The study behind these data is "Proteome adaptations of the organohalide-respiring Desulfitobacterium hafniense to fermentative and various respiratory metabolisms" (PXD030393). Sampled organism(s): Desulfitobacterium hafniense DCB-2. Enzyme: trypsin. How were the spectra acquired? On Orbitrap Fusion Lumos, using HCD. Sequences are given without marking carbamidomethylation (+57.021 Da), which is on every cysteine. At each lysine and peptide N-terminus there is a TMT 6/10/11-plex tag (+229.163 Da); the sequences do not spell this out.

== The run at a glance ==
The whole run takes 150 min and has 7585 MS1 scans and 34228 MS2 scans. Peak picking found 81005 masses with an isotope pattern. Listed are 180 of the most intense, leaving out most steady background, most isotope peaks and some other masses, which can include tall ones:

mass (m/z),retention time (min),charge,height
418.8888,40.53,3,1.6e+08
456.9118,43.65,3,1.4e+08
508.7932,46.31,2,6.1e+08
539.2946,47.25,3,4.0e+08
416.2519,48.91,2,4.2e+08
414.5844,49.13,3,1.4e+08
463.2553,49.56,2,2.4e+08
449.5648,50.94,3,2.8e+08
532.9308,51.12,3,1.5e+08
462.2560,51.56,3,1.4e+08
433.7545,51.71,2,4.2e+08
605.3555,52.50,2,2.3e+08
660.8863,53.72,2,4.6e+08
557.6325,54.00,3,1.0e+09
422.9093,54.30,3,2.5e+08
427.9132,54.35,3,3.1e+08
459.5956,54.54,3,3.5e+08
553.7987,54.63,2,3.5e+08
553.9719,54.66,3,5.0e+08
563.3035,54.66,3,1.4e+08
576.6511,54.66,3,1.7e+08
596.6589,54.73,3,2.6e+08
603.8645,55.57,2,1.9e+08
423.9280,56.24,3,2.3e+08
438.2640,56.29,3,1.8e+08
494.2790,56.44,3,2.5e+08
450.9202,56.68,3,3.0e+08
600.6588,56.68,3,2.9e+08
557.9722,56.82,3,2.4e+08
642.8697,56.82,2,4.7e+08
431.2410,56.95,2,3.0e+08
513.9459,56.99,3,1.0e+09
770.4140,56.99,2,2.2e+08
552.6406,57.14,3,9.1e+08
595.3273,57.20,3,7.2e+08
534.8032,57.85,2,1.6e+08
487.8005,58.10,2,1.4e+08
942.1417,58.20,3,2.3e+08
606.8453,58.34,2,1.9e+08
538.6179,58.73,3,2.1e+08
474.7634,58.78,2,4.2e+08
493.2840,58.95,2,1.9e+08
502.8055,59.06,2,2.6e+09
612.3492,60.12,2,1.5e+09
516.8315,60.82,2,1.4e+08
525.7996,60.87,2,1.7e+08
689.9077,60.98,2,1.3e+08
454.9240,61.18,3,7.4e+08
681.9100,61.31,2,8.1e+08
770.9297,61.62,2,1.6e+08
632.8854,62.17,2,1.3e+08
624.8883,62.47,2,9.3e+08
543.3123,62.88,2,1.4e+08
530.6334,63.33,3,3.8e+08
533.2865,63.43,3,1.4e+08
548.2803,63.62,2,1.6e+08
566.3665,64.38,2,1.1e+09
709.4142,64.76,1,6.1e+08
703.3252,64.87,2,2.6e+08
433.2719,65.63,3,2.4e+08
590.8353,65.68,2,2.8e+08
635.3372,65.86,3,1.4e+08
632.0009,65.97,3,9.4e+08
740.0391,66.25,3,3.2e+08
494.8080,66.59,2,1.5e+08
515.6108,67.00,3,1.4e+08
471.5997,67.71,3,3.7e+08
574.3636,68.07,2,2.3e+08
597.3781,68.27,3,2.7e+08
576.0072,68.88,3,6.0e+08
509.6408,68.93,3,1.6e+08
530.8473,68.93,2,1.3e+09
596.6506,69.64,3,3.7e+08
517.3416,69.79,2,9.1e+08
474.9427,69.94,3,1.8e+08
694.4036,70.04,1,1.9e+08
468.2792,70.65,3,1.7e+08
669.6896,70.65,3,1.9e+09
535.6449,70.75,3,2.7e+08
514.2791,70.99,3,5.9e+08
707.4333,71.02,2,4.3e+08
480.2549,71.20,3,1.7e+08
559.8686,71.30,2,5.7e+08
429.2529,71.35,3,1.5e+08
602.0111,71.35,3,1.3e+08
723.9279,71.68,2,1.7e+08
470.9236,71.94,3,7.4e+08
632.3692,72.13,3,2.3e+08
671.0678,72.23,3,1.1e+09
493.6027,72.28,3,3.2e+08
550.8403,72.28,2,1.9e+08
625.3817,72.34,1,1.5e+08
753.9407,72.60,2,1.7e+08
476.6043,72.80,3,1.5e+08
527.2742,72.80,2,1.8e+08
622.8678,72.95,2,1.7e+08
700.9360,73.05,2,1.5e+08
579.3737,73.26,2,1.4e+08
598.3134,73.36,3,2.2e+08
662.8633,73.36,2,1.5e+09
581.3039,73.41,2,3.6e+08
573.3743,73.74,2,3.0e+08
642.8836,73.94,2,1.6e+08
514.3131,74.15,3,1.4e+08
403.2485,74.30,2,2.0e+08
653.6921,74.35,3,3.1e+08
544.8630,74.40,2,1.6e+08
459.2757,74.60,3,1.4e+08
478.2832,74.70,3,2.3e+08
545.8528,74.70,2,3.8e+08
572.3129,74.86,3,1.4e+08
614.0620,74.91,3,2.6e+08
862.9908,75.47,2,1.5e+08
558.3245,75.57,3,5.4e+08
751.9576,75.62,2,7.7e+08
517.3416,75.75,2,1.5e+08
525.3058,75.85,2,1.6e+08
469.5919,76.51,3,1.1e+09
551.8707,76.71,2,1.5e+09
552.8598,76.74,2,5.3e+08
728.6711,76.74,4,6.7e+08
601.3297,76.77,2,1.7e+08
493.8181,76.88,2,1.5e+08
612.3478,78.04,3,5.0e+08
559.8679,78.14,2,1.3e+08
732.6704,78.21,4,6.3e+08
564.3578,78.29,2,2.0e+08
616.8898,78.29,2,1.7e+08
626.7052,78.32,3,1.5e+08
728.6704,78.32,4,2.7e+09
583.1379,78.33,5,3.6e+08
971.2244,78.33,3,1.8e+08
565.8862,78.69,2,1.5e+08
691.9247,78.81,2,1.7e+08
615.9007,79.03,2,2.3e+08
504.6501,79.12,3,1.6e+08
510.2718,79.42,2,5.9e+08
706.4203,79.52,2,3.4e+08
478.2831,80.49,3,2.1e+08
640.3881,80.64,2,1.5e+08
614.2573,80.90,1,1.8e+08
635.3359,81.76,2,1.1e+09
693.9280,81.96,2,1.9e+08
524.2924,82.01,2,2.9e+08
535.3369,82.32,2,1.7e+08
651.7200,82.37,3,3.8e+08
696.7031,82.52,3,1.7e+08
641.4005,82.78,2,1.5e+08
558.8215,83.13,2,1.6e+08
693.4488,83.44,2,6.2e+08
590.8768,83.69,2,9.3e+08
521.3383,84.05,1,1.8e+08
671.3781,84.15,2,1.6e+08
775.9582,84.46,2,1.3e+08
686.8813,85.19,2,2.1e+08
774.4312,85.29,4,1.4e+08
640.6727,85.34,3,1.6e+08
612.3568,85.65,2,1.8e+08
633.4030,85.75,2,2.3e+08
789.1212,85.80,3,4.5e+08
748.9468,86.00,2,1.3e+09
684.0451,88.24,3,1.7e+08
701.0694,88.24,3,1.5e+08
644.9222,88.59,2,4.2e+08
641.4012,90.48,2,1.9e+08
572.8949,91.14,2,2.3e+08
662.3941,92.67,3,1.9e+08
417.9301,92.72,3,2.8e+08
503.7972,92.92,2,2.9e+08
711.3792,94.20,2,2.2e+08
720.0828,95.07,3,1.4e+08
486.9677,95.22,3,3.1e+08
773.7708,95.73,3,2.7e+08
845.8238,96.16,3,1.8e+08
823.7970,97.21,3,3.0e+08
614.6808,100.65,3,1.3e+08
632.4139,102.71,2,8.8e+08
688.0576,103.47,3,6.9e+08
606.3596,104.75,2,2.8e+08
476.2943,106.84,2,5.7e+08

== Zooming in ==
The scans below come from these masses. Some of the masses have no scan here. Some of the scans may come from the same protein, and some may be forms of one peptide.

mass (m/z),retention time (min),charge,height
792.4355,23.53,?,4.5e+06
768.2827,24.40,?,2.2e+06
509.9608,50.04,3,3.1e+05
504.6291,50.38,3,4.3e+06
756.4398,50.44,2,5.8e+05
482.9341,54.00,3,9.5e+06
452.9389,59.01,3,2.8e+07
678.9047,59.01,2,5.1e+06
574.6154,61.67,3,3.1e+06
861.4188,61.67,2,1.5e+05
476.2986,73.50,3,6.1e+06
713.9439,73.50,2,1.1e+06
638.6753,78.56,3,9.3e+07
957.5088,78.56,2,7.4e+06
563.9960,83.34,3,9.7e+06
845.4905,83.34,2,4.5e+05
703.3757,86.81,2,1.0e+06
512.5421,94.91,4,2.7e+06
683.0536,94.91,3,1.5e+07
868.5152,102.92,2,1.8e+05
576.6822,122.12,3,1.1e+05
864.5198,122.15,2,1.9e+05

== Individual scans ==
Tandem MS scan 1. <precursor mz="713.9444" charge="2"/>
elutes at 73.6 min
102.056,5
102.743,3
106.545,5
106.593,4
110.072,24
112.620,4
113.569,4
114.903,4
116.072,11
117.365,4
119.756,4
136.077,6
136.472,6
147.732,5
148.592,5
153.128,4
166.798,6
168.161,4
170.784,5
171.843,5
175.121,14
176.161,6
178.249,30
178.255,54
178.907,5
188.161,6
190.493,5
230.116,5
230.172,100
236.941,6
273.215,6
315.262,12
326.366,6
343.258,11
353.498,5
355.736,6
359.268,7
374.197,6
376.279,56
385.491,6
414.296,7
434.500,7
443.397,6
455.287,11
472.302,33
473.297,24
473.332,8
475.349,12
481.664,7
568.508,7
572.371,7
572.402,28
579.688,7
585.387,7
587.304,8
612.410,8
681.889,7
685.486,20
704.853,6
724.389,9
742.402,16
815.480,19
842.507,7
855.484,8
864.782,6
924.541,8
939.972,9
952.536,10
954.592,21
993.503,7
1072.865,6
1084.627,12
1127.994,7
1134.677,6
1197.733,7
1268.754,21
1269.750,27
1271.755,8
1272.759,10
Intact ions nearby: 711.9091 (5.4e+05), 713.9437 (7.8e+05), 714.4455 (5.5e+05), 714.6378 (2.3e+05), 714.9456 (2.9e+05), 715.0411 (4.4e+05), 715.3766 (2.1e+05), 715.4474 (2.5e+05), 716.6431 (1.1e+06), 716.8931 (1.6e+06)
What it could be:
1) IEIETHVK, 0.98
From: Nuclease SbcCD subunit C (Dhaf_0760, B8FW38)
Assignments: 102.06 [imm(E)]; 110.07 [imm(H)]; 230.17 [intact tag]; 315.26 [a1]; 343.26 [b1]; 376.28 [y1]; 472.30 [b2]; 475.35 [y2]; 585.39 [b3]; 612.41 [y3]; 815.48 [b5]; 842.51 [y5]; 924.54 [a6]; 952.54 [b6]; 1084.63 [y7]

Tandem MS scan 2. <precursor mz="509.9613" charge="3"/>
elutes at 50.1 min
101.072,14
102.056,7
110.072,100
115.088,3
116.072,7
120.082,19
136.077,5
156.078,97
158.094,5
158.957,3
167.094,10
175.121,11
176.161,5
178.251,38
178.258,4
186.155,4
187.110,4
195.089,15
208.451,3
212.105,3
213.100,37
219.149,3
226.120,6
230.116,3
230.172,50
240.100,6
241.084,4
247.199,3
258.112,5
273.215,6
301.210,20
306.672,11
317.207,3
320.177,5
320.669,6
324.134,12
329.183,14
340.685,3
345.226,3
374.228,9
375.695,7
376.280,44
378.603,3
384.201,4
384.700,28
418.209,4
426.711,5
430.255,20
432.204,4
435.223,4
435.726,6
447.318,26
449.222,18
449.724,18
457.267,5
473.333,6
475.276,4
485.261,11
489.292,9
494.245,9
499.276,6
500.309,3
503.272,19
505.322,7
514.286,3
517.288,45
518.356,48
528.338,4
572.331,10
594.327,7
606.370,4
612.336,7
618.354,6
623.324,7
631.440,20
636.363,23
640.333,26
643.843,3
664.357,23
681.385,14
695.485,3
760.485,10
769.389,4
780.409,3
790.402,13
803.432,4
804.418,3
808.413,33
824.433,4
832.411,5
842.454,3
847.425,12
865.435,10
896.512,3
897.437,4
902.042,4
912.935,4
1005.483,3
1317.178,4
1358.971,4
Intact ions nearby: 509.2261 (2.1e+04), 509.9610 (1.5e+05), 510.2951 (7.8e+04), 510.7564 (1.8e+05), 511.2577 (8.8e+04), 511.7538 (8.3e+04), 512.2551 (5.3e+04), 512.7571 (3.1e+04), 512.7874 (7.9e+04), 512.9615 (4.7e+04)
What it could be: unassigned

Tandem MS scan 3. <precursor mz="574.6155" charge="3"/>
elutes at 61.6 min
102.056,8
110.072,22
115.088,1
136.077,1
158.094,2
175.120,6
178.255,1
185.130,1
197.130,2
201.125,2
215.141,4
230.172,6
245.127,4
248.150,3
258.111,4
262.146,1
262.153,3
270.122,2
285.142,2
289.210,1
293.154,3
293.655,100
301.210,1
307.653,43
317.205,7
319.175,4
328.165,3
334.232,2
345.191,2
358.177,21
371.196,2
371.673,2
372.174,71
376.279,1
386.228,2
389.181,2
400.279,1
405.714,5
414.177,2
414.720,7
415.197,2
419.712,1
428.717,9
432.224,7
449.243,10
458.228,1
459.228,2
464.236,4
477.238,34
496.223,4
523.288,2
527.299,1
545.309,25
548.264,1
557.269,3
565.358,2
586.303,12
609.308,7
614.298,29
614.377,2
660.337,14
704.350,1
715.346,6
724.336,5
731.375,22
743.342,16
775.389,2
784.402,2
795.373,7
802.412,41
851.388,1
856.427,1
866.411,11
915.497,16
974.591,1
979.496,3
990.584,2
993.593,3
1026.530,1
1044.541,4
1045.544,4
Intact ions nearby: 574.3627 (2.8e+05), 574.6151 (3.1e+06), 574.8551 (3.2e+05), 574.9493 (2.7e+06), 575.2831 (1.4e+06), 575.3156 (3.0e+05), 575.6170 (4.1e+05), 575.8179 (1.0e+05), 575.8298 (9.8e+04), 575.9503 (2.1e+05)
What it could be:
1) SCHEIAADLSM[Oxidation]SR, 0.99
From: Transcriptional regulatory protein (Dhaf_1239, B8G181)
Assignments: 102.06 [imm(E)]; 110.07 [imm(H)]; 158.09 [y1-NH3]; 175.12 [y1]; 185.13 [IA internal]; 201.13 [LS internal]; 230.17 [intact tag]; 245.13 [y2-NH3]; 258.11 [AAD internal]; 262.15 [y2]; 289.21 [a1]; 307.65 [b3(2+)]; 317.21 [b1]; 345.19 [y3-CH4SO]; 371.20 [IAAD internal]; 372.17 [b4(2+)]; 389.18 [y7-H2O(2+)]; 419.71 [b5-H2O(2+)]; 428.72 [b5(2+)]; 432.22 [y4-CH4SO]; 449.24 [a2]; 459.23 [b2-H2O]; 464.24 [b6(2+)]; 477.24 [b2]; 496.22 [y4]; 545.31 [y5-CH4SO]; 548.26 [b8-H2O(2+)]; 557.27 [b8(2+)]; 586.30 [a3]; 609.31 [y5]; 614.30 [b3]; 660.34 [y6-CH4SO]; 715.35 [a4]; 724.34 [y6]; 731.38 [y7-CH4SO]; 743.34 [b4]; 795.37 [y7]; 802.41 [y8-CH4SO]; 856.43 [b5]; 866.41 [y8]; 915.50 [y9-CH4SO]; 979.50 [y9]; 1044.54 [y10-CH4SO]; 1045.54 [y10-CH4SO 13C]

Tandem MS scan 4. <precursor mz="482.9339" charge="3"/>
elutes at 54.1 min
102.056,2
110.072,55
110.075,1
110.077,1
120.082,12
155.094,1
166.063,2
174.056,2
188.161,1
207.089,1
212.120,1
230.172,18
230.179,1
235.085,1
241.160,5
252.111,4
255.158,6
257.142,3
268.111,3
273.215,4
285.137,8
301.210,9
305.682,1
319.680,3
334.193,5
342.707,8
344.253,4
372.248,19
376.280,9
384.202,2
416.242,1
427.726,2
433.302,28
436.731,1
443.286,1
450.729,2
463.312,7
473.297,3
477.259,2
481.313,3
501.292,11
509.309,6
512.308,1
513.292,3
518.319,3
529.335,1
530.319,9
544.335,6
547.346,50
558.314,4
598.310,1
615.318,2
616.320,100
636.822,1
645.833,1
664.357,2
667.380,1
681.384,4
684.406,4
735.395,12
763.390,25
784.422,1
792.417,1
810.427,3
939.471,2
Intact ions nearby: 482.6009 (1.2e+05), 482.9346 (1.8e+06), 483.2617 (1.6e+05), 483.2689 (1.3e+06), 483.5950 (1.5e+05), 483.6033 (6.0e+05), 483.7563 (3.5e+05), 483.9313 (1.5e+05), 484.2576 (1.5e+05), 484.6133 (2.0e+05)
What it could be:
1) AAEDFHNGK, 0.99
From: Nuclease SbcCD subunit C (Dhaf_0760, B8FW38)
Assignments: 102.06 [imm(E)]; 110.07 [imm(H)]; 120.08 [imm(F)]; 230.17 [intact tag]; 252.11 [HN internal]; 257.14 [FH-CO internal]; 273.22 [a1]; 285.14 [FH internal]; 301.21 [b1]; 334.19 [y4-NH3(2+)]; 342.71 [y4(2+)]; 344.25 [a2]; 372.25 [b2]; 376.28 [y1]; 416.24 [y5(2+)]; 433.30 [y2]; 450.73 [b6(2+)]; 473.30 [a3]; 477.26 [prec-NH3(3+)]; 501.29 [b3]; 529.34 [y3-H2O]; 530.32 [y3-NH3]; 547.35 [y3]; 598.31 [b4-H2O]; 616.32 [b4]; 667.38 [y4-NH3]; 684.41 [y4]; 735.40 [a5]; 763.39 [b5]

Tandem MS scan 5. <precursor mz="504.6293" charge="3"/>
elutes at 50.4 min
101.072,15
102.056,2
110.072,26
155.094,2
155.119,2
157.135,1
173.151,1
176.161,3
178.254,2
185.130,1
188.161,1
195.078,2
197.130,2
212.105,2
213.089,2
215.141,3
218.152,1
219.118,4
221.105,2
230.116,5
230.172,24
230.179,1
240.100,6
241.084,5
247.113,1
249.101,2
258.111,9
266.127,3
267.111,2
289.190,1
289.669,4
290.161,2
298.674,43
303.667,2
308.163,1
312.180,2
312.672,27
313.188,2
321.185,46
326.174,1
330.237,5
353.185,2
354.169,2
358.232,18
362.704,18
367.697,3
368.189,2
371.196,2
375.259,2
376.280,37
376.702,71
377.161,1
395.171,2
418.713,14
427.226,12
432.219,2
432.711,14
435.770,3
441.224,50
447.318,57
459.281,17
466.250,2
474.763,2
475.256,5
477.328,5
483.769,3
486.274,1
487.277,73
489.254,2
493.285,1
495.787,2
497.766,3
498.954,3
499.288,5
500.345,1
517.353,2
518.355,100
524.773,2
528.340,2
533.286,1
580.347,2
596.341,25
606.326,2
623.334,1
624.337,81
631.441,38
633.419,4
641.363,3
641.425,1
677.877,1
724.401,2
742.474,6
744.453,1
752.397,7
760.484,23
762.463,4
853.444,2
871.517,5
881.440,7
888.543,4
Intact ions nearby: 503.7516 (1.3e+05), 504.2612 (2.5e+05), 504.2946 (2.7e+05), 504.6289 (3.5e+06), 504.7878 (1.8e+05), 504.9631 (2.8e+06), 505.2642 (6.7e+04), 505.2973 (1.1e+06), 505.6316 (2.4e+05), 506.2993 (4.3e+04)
What it could be:
1) QEHQEIAAK, 0.99
From: Nuclease SbcCD subunit C (Dhaf_0760, B8FW38)
Assignments: 101.07 [imm(Q)]; 102.06 [imm(E)]; 110.07 [imm(H)]; 157.14 [IA-CO internal]; 185.13 [IA internal]; 230.12 [QE-CO internal]; 230.17 [intact tag]; 240.10 [QE-H2O internal]; 249.10 [EH-H2O internal]; 258.11 [QE internal]; 266.13 [HQ internal]; 267.11 [EH internal]; 303.67 [b3-H2O(2+)]; 312.67 [b3(2+)]; 330.24 [a1]; 353.19 [QEI-H2O internal]; 358.23 [b1]; 367.70 [b4-H2O(2+)]; 368.19 [b4-NH3(2+)]; 371.20 [QEI internal]; 376.28 [y1]; 376.70 [b4(2+)]; 377.16 [EHQ-H2O internal]; 395.17 [EHQ internal]; 432.22 [b5-H2O(2+)]; 432.71 [b5-NH3(2+)]; 435.77 [y6-H2O(2+)]; 441.22 [b5(2+)]; 447.32 [y2]; 459.28 [a2]; 487.28 [b2]; 489.25 [b6-NH3(2+)]; 497.77 [b6(2+)]; 498.95 [prec-NH3(3+)]; 499.29 [prec-NH3(3+) 13C]; 500.35 [y3-H2O]; 518.36 [y3]; 524.77 [b7-NH3(2+)]; 533.29 [b7(2+)]; 596.34 [a3]; 606.33 [b3-H2O]; 624.34 [b3]; 631.44 [y4]; 724.40 [a4]; 742.47 [y5-H2O]; 752.40 [b4]; 760.48 [y5]; 853.44 [a5]; 871.52 [y6-NH3]; 881.44 [b5]; 888.54 [y6]

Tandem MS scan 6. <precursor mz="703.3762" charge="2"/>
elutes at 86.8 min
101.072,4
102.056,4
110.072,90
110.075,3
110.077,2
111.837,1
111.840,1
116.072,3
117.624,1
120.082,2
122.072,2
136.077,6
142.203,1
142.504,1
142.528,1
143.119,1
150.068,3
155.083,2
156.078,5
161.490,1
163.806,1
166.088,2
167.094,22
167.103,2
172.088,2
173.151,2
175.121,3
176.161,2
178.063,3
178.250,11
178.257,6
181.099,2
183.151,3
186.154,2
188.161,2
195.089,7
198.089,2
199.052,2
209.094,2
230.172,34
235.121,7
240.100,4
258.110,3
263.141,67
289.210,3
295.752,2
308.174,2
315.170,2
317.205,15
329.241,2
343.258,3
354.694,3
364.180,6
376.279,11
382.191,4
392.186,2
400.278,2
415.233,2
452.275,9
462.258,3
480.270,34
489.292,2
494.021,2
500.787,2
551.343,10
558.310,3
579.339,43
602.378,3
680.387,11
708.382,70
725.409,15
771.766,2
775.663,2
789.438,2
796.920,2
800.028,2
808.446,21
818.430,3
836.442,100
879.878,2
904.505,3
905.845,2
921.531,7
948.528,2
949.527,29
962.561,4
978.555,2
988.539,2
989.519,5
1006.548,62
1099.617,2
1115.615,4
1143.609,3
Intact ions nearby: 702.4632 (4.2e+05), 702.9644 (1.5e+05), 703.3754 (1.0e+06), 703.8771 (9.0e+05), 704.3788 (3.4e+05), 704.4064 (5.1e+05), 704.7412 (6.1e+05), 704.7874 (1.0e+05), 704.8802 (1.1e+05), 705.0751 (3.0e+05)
What it could be:
1) SYVEQIGHPF, 0.99
From: Transcriptional regulatory protein (Dhaf_1239, B8G181)
Assignments: 101.07 [imm(Q)]; 102.06 [imm(E)]; 110.07 [imm(H)]; 120.08 [imm(F)]; 136.08 [imm(Y)]; 166.09 [y1]; 167.09 [GH-CO internal]; 195.09 [GH internal]; 230.17 [intact tag]; 235.12 [HP internal]; 240.10 [EQ-H2O internal]; 258.11 [EQ internal]; 263.14 [y2]; 289.21 [a1]; 308.17 [IGH internal]; 317.21 [b1]; 382.19 [y3-H2O]; 392.19 [YVE internal]; 452.28 [a2]; 462.26 [b2-H2O]; 480.27 [b2]; 551.34 [a3]; 579.34 [b3]; 680.39 [a4]; 708.38 [b4]; 808.45 [a5]; 818.43 [b5-H2O]; 836.44 [b5]; 921.53 [a6]; 949.53 [b6]; 978.56 [a7]; 988.54 [b7-H2O]; 989.52 [b7-NH3]; 1006.55 [b7]; 1115.62 [a8]; 1143.61 [b8]

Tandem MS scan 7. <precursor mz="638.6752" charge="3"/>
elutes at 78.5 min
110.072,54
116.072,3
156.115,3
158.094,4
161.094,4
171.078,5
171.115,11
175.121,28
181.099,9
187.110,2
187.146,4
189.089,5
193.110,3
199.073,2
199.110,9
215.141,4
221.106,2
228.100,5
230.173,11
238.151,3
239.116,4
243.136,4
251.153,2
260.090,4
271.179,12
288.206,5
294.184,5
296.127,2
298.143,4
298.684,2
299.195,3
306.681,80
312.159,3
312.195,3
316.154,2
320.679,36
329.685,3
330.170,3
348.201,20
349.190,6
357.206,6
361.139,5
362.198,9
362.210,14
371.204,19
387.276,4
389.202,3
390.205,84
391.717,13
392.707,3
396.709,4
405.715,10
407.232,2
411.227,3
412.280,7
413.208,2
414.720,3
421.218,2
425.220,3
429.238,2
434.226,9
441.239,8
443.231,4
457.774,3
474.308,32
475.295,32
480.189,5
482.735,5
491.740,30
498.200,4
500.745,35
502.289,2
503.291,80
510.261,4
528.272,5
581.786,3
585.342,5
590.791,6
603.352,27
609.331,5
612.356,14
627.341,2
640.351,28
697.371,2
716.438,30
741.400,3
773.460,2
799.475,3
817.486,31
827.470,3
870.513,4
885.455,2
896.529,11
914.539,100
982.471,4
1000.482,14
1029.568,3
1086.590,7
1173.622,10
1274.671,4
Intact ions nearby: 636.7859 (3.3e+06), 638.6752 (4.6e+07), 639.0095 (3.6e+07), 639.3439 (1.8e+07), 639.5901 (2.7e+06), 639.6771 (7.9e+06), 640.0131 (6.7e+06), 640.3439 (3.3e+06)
What it could be:
1) CIHTSGDPTLESVIR, 0.99
From: Precorrin-8X methylmutase CbiC/CobH (Dhaf_1303, B8G241)
Assignments: 110.07 [imm(H)]; 158.09 [y1-NH3]; 161.09 [TS-CO internal]; 171.08 [TS-H2O internal]; 171.12 [PT-CO internal]; 175.12 [y1]; 181.10 [PT-H2O internal]; 187.11 [SV internal]; 187.15 [TL-CO internal]; 189.09 [TS internal]; 199.11 [PT internal]; 215.14 [TL internal]; 221.11 [HT-H2O internal]; 230.17 [intact tag]; 239.12 [HT internal]; 243.14 [LE internal]; 251.15 [IH internal]; 260.09 [SGD internal]; 271.18 [y2-NH3]; 288.21 [y2]; 294.18 [PTL-H2O internal]; 298.14 [ESV-H2O internal]; 312.16 [LES-H2O internal]; 312.20 [PTL internal]; 316.15 [ESV internal]; 320.68 [b3(2+)]; 330.17 [LES internal]; 361.14 [TSGD internal]; 362.20 [b4-H2O(2+)]; 362.21 [a1]; 371.20 [b4(2+)]; 387.28 [y3]; 390.21 [b1]; 405.72 [b5-H2O(2+)]; 414.72 [b5(2+)]; 429.24 [LESV internal]; 434.23 [b6-H2O(2+)]; 441.24 [PTLE internal]; 443.23 [b6(2+)]; 457.77 [y8(2+)]; 474.31 [y4]; 475.30 [a2]; 491.74 [b7-H2O(2+)]; 500.75 [b7(2+)]; 503.29 [b2]; 528.27 [PTLES internal]; 585.34 [y5-H2O]; 590.79 [b9-H2O(2+)]; 603.35 [y5]; 612.36 [a3]; 627.34 [PTLESV internal]; 640.35 [b3]; 697.37 [y13-H2O(2+)]; 716.44 [y6]; 741.40 [b4]; 799.48 [y7-H2O]; 817.49 [y7]; 885.46 [b6]; 896.53 [y8-H2O]; 914.54 [y8]; 982.47 [b7-H2O]; 1000.48 [b7]; 1029.57 [y9]; 1086.59 [y10]; 1173.62 [y11]; 1274.67 [y12]

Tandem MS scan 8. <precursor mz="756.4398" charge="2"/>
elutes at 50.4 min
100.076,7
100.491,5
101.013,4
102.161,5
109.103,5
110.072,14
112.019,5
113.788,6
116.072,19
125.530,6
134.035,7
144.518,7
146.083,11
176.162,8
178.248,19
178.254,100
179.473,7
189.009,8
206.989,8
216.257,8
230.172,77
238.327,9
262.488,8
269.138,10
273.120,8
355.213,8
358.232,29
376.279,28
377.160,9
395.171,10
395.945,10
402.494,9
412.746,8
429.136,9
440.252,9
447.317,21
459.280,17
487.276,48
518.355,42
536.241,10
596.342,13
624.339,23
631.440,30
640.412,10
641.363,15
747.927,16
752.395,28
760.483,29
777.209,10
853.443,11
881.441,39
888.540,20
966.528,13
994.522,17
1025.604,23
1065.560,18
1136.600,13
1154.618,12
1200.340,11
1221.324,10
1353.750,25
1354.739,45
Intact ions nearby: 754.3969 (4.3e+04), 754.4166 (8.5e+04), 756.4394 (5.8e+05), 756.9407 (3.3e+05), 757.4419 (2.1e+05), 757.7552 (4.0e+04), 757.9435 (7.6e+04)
The same neutral mass as scan 5, in a different charge state and at about the same time. Shared peaks include scan 5's b4, b5, y1, y2, y3, y4, y5 and y6.
What it could be:
1) QEHQEIAAK, 0.99
From: Nuclease SbcCD subunit C (Dhaf_0760, B8FW38)
Assignments: 110.07 [imm(H)]; 230.17 [intact tag]; 358.23 [b1]; 376.28 [y1]; 377.16 [EHQ-H2O internal]; 395.17 [EHQ internal]; 447.32 [y2]; 459.28 [a2]; 487.28 [b2]; 518.36 [y3]; 596.34 [a3]; 624.34 [b3]; 631.44 [y4]; 747.93 [prec-NH3(2+)]; 752.40 [b4]; 760.48 [y5]; 853.44 [a5]; 881.44 [b5]; 888.54 [y6]; 966.53 [a6]; 994.52 [b6]; 1025.60 [y7]; 1065.56 [b7]; 1136.60 [b8]

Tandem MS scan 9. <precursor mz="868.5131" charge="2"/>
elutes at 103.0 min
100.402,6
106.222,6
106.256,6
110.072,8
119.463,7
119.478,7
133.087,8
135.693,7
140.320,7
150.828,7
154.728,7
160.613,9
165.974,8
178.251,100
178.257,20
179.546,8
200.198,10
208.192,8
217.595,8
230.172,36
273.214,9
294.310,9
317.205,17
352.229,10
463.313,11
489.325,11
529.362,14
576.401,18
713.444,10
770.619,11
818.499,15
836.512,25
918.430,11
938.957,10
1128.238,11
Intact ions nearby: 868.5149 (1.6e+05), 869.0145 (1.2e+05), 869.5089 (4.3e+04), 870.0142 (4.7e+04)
What it could be:
1) SVLM[Oxidation]EIQNLSK, 0.99
From: Oligopeptide/dipeptide ABC transporter, ATPase subunit (Dhaf_0457, B8G201)
Assignments: 230.17 [intact tag]; 317.21 [b1]; 463.31 [y2]; 529.36 [b3]; 576.40 [y3]; 818.50 [y5]; 836.51 [prec-CH4SO(2+)]

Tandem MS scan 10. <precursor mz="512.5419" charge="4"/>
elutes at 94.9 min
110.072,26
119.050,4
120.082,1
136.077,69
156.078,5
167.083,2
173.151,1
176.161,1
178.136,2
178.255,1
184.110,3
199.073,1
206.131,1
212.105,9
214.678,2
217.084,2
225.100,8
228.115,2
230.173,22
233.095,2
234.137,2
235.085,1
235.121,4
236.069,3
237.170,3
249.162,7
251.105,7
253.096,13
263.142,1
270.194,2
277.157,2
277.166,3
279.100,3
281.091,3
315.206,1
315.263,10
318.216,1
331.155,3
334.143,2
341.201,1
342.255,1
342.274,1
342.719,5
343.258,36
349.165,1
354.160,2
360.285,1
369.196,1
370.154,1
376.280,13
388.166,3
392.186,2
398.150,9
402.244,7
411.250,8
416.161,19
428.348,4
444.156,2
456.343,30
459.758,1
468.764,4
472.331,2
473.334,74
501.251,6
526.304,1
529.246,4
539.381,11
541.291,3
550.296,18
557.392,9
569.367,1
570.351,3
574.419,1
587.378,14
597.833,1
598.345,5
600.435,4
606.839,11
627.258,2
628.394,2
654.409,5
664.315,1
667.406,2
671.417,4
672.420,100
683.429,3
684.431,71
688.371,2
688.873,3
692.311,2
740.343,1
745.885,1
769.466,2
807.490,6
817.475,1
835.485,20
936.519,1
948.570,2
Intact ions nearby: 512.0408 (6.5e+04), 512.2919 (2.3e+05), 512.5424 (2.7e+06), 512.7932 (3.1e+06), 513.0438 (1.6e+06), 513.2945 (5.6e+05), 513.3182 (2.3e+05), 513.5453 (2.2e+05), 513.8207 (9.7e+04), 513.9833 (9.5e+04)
What it could be:
1) LITDYLYDHPNPK, 0.99
From: Transcriptional regulatory protein (Dhaf_1239, B8G181)
Assignments: 110.07 [imm(H)]; 136.08 [imm(Y)]; 184.11 [PN-CO internal]; 199.07 [TD-H2O internal]; 212.11 [PN internal]; 217.08 [TD internal]; 225.10 [DH-CO internal]; 230.17 [intact tag]; 235.12 [HP internal]; 237.17 [y2(2+)]; 249.16 [YL-CO internal]; 251.11 [DY-CO internal]; 253.10 [DH internal]; 277.16 [YL internal]; 279.10 [DY internal]; 315.26 [a1]; 342.72 [y4(2+)]; 343.26 [b1]; 349.17 [HPN internal]; 376.28 [y1]; 392.19 [DYL internal]; 411.25 [y5(2+)]; 416.16 [YDH internal]; 428.35 [a2]; 456.34 [b2]; 459.76 [y6-H2O(2+)]; 468.76 [y6(2+)]; 473.33 [y2]; 529.25 [LYDH internal]; 539.38 [b3-H2O]; 541.29 [y7-H2O(2+)]; 550.30 [y7(2+)]; 557.39 [b3]; 569.37 [y3-H2O]; 570.35 [y3-NH3]; 587.38 [y3]; 597.83 [y8-H2O(2+)]; 606.84 [y8(2+)]; 654.41 [b4-H2O]; 667.41 [y4-NH3]; 672.42 [b4]; 684.43 [y4]; 688.37 [y9(2+)]; 688.87 [y9(2+) 13C]; 745.89 [y10(2+)]; 807.49 [a5]; 817.48 [b5-H2O]; 835.49 [b5]; 936.52 [y6]; 948.57 [b6]

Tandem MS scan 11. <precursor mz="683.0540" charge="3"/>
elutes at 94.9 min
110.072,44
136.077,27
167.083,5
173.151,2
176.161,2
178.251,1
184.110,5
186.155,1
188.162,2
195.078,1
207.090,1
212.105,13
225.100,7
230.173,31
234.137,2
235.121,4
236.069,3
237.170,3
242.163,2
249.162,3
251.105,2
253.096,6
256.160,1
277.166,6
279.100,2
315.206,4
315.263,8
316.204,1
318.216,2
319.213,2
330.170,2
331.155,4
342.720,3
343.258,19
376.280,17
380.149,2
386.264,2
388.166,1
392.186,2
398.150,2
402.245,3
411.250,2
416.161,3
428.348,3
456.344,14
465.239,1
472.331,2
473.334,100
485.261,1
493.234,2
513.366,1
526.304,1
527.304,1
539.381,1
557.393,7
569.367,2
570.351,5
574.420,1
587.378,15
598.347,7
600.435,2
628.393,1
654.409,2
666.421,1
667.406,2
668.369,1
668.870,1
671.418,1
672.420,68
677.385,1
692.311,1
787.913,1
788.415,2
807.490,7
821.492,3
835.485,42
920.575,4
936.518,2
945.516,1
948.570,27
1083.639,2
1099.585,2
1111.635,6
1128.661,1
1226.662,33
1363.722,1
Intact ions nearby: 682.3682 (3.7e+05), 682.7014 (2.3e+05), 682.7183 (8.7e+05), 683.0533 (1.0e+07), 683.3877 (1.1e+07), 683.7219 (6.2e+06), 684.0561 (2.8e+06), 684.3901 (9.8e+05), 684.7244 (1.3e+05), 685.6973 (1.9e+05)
The same neutral mass as scan 10, in a different charge state and at about the same time. Shared peaks include that scan's b6, y1, y2, y2(2+), y3, y4(2+), y5(2+) and y6.
What it could be:
1) LITDYLYDHPNPK, 0.99
From: Transcriptional regulatory protein (Dhaf_1239, B8G181)
Assignments: 110.07 [imm(H)]; 136.08 [imm(Y)]; 184.11 [PN-CO internal]; 212.11 [PN internal]; 225.10 [DH-CO internal]; 230.17 [intact tag]; 235.12 [HP internal]; 237.17 [y2(2+)]; 251.11 [DY-CO internal]; 253.10 [DH internal]; 279.10 [DY internal]; 315.26 [a1]; 330.17 [ITD internal]; 342.72 [y4(2+)]; 343.26 [b1]; 376.28 [y1]; 380.15 [TDY internal]; 392.19 [DYL internal]; 411.25 [y5(2+)]; 416.16 [YDH internal]; 428.35 [a2]; 456.34 [b2]; 473.33 [y2]; 493.23 [ITDY internal]; 539.38 [b3-H2O]; 557.39 [b3]; 569.37 [y3-H2O]; 570.35 [y3-NH3]; 587.38 [y3]; 654.41 [b4-H2O]; 666.42 [y4-H2O]; 667.41 [y4-NH3]; 672.42 [b4]; 677.39 [prec-NH3(3+)]; 787.91 [b11(2+)]; 788.42 [b11(2+) 13C]; 807.49 [a5]; 821.49 [y5]; 835.49 [b5]; 920.58 [a6]; 936.52 [y6]; 948.57 [b6]; 1083.64 [a7]; 1099.59 [y7]; 1111.64 [b7]; 1226.66 [b8]; 1363.72 [b9]

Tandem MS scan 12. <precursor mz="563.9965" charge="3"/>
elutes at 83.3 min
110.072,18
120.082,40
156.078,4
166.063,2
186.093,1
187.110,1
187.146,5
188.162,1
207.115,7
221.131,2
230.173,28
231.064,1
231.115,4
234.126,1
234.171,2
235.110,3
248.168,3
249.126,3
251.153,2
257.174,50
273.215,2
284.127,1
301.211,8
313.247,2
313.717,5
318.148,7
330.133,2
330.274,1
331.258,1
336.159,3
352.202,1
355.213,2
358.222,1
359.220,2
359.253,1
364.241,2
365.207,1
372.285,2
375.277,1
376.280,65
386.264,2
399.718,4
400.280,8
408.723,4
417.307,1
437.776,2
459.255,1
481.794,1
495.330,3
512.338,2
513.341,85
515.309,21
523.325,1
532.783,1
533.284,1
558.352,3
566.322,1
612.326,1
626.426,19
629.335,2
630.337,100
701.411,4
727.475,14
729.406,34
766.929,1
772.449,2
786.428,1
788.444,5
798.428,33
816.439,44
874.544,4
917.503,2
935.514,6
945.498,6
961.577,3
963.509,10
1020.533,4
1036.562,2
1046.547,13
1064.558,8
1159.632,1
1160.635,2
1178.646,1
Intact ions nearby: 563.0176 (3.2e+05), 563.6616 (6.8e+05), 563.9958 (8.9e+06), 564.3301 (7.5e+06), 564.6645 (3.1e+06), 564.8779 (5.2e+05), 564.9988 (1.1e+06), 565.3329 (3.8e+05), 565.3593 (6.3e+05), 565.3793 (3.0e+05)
What it could be:
1) AVDDVSFTIHK, 0.99
From: Oligopeptide/dipeptide ABC transporter, ATPase subunit (Dhaf_0457, B8G201)
Assignments: 110.07 [imm(H)]; 120.08 [imm(F)]; 187.11 [VS internal]; 207.12 [SF-CO internal]; 221.13 [FT-CO internal]; 230.17 [intact tag]; 231.06 [DD internal]; 231.12 [FT-H2O internal]; 235.11 [SF internal]; 249.13 [FT internal]; 251.15 [IH internal]; 257.17 [y2(2+)]; 273.22 [a1]; 301.21 [b1]; 313.72 [y3(2+)]; 318.15 [SFT-H2O internal]; 330.13 [VDD internal]; 336.16 [SFT internal]; 352.20 [TIH internal]; 359.25 [y1-NH3]; 364.24 [y4(2+)]; 372.29 [a2]; 376.28 [y1]; 400.28 [b2]; 437.78 [y5(2+)]; 495.33 [y2-H2O]; 513.34 [y2]; 515.31 [b3]; 612.33 [b4-H2O]; 626.43 [y3]; 630.34 [b4]; 701.41 [a5]; 727.48 [y4]; 729.41 [b5]; 788.44 [a6]; 798.43 [b6-H2O]; 816.44 [b6]; 874.54 [y5]; 935.51 [a7]; 945.50 [b7-H2O]; 961.58 [y6]; 963.51 [b7]; 1036.56 [a8]; 1046.55 [b8-H2O]; 1064.56 [b8]; 1159.63 [b9-H2O]; 1160.64 [b9-H2O 13C]

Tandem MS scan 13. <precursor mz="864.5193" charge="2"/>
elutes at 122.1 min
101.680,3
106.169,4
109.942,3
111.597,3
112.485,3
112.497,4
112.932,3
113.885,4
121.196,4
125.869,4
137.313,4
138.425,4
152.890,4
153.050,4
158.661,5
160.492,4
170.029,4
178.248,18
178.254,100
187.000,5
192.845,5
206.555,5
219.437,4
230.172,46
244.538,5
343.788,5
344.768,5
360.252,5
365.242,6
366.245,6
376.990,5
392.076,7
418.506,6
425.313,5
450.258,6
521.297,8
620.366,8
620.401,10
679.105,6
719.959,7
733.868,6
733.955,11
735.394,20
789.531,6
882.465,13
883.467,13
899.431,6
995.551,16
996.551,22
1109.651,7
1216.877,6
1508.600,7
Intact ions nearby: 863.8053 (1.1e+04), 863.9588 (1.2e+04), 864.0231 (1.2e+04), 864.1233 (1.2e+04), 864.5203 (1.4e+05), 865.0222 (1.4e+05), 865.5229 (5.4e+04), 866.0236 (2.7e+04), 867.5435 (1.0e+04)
What it could be:
1) YGAVDFLIKPF, 0.99
From: Transcriptional regulatory protein (Dhaf_1239, B8G181)
Assignments: 230.17 [intact tag]; 365.24 [a1]; 450.26 [b2]; 521.30 [b3]; 620.37 [b4]; 620.40 [y3]; 735.39 [b5]; 882.47 [b6]; 883.47 [b6 13C]; 995.55 [b7]

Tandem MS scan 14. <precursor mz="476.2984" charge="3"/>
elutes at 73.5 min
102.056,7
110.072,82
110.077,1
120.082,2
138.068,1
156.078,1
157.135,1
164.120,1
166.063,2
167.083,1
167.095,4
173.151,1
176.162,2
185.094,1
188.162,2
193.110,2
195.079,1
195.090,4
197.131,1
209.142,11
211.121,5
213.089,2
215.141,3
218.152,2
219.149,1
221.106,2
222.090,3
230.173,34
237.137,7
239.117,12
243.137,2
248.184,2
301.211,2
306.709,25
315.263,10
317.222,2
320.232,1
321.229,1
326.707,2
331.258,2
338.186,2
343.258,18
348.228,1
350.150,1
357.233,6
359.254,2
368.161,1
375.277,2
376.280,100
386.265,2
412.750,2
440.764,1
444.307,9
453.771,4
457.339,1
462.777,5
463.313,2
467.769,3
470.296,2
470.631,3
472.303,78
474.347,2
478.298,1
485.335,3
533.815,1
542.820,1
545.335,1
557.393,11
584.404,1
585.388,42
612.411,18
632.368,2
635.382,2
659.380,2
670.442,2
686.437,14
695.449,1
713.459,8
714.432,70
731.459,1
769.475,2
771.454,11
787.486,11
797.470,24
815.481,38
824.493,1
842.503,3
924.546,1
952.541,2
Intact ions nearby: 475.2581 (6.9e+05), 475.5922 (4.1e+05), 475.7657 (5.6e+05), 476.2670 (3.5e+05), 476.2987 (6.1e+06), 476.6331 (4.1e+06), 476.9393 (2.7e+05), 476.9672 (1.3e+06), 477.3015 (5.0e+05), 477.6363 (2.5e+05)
Same neutral mass as scan 1, at another charge and at about the same time. Recurring here: scan 1's b1, b2, b3, b5, b6, y1, y3 and y5.
What it could be:
1) IEIETHVK, 0.99
From: Nuclease SbcCD subunit C (Dhaf_0760, B8FW38)
Assignments: 102.06 [imm(E)]; 110.07 [imm(H)]; 209.14 [HV-CO internal]; 211.12 [TH-CO internal]; 215.14 [EI-CO internal]; 221.11 [TH-H2O internal]; 230.17 [intact tag]; 237.14 [HV internal]; 239.12 [TH internal]; 243.14 [EI internal]; 306.71 [y3(2+)]; 315.26 [a1]; 338.19 [THV internal]; 343.26 [b1]; 348.23 [y4-H2O(2+)]; 350.15 [ETH-H2O internal]; 357.23 [y4(2+)]; 359.25 [y1-NH3]; 368.16 [ETH internal]; 376.28 [y1]; 412.75 [y5-H2O(2+)]; 444.31 [a2]; 457.34 [y2-H2O]; 467.77 [b6-H2O(2+)]; 470.30 [prec-H2O(3+)]; 472.30 [b2]; 478.30 [y6(2+)]; 533.82 [y7-H2O(2+)]; 542.82 [y7(2+)]; 557.39 [a3]; 585.39 [b3]; 612.41 [y3]; 686.44 [a4]; 695.45 [y4-H2O]; 713.46 [y4]; 714.43 [b4]; 787.49 [a5]; 797.47 [b5-H2O]; 815.48 [b5]; 824.49 [y5-H2O]; 842.50 [y5]; 924.55 [a6]; 952.54 [b6]

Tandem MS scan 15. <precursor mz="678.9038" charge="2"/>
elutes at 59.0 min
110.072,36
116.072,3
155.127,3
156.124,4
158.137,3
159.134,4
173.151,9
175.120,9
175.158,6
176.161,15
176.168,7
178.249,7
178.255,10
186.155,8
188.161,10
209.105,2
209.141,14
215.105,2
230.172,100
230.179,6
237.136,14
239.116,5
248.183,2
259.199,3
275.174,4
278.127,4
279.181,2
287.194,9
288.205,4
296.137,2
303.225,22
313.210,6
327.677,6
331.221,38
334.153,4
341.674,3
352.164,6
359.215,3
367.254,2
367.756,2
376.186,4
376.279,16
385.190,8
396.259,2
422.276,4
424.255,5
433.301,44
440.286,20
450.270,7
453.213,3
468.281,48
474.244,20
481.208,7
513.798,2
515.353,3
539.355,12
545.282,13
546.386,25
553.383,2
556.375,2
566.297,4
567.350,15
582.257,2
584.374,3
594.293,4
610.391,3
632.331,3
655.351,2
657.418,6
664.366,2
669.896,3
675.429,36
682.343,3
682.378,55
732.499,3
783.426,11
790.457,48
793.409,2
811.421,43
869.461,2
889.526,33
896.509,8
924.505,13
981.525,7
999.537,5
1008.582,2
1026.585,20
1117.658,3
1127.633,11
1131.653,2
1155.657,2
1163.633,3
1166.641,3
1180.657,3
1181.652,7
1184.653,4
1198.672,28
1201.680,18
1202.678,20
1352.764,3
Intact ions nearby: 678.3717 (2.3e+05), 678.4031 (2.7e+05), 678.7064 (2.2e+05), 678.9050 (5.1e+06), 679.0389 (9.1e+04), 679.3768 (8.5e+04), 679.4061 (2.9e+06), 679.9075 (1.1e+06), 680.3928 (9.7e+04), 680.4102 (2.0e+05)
What it could be:
1) THVDEIGK, 0.99
From: Type IV pilus assembly PilZ (Dhaf_4131, B8FTP8)
Assignments: 110.07 [imm(H)]; 209.14 [HV-CO internal]; 215.11 [VD internal]; 230.17 [intact tag]; 237.14 [HV internal]; 303.23 [a1]; 331.22 [b1]; 352.16 [HVD internal]; 376.28 [y1]; 433.30 [y2]; 440.29 [a2]; 450.27 [b2-H2O]; 468.28 [b2]; 481.21 [HVDE internal]; 513.80 [y7(2+)]; 539.36 [a3]; 546.39 [y3]; 567.35 [b3]; 657.42 [y4-H2O]; 664.37 [b4-H2O]; 669.90 [prec-H2O(2+)]; 675.43 [y4]; 682.38 [b4]; 783.43 [a5]; 790.46 [y5]; 793.41 [b5-H2O]; 811.42 [b5]; 889.53 [y6]; 896.51 [a6]; 924.51 [b6]; 981.53 [b7]; 1008.58 [y7-H2O]; 1026.59 [y7]

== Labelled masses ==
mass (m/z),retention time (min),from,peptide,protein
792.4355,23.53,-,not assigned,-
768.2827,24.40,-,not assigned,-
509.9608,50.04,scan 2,not assigned,-
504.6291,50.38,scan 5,QEHQEIAAK,Nuclease SbcCD subunit C (B8FW38)
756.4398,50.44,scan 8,QEHQEIAAK,Nuclease SbcCD subunit C (B8FW38)
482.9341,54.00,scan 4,AAEDFHNGK,Nuclease SbcCD subunit C (B8FW38)
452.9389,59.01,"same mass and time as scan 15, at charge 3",THVDEIGK,Type IV pilus assembly PilZ (B8FTP8)
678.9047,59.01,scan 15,THVDEIGK,Type IV pilus assembly PilZ (B8FTP8)
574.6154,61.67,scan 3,SCHEIAADLSM[Oxidation]SR,Transcriptional regulatory protein (B8G181)
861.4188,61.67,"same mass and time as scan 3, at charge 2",SCHEIAADLSM[Oxidation]SR,Transcriptional regulatory protein (B8G181)
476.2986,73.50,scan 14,IEIETHVK,Nuclease SbcCD subunit C (B8FW38)
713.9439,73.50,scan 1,IEIETHVK,Nuclease SbcCD subunit C (B8FW38)
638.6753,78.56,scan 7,CIHTSGDPTLESVIR,Precorrin-8X methylmutase CbiC/CobH (B8G241)
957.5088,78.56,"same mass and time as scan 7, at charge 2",CIHTSGDPTLESVIR,Precorrin-8X methylmutase CbiC/CobH (B8G241)
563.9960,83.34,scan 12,AVDDVSFTIHK,"Oligopeptide/dipeptide ABC transporter, ATPase subunit (B8G201)"
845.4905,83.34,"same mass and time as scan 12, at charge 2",AVDDVSFTIHK,"Oligopeptide/dipeptide ABC transporter, ATPase subunit (B8G201)"
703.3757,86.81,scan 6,SYVEQIGHPF,Transcriptional regulatory protein (B8G181)
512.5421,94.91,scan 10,LITDYLYDHPNPK,Transcriptional regulatory protein (B8G181)
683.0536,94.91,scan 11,LITDYLYDHPNPK,Transcriptional regulatory protein (B8G181)
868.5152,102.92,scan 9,SVLM[Oxidation]EIQNLSK,"Oligopeptide/dipeptide ABC transporter, ATPase subunit (B8G201)"
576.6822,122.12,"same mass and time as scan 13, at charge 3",YGAVDFLIKPF,Transcriptional regulatory protein (B8G181)
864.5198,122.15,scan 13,YGAVDFLIKPF,Transcriptional regulatory protein (B8G181)

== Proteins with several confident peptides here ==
- Scans 1, 4, 5, 8 and 14: 3 peptides of Nuclease SbcCD subunit C (Dhaf_0760, B8FW38). These scans cover residues 238-246, 744-752 and 967-974 of its 1165 residues.
- Scans 3, 6, 10, 11 and 13: 4 peptides of Transcriptional regulatory protein (Dhaf_1239, B8G181). These scans cover residues 21-30, 99-109 and 166-191 of its 225 residues.
- Scans 9 and 12: 2 peptides of Oligopeptide/dipeptide ABC transporter, ATPase subunit (Dhaf_0457, B8G201). These scans cover residues 2-12 and 30-40 of its 321 residues.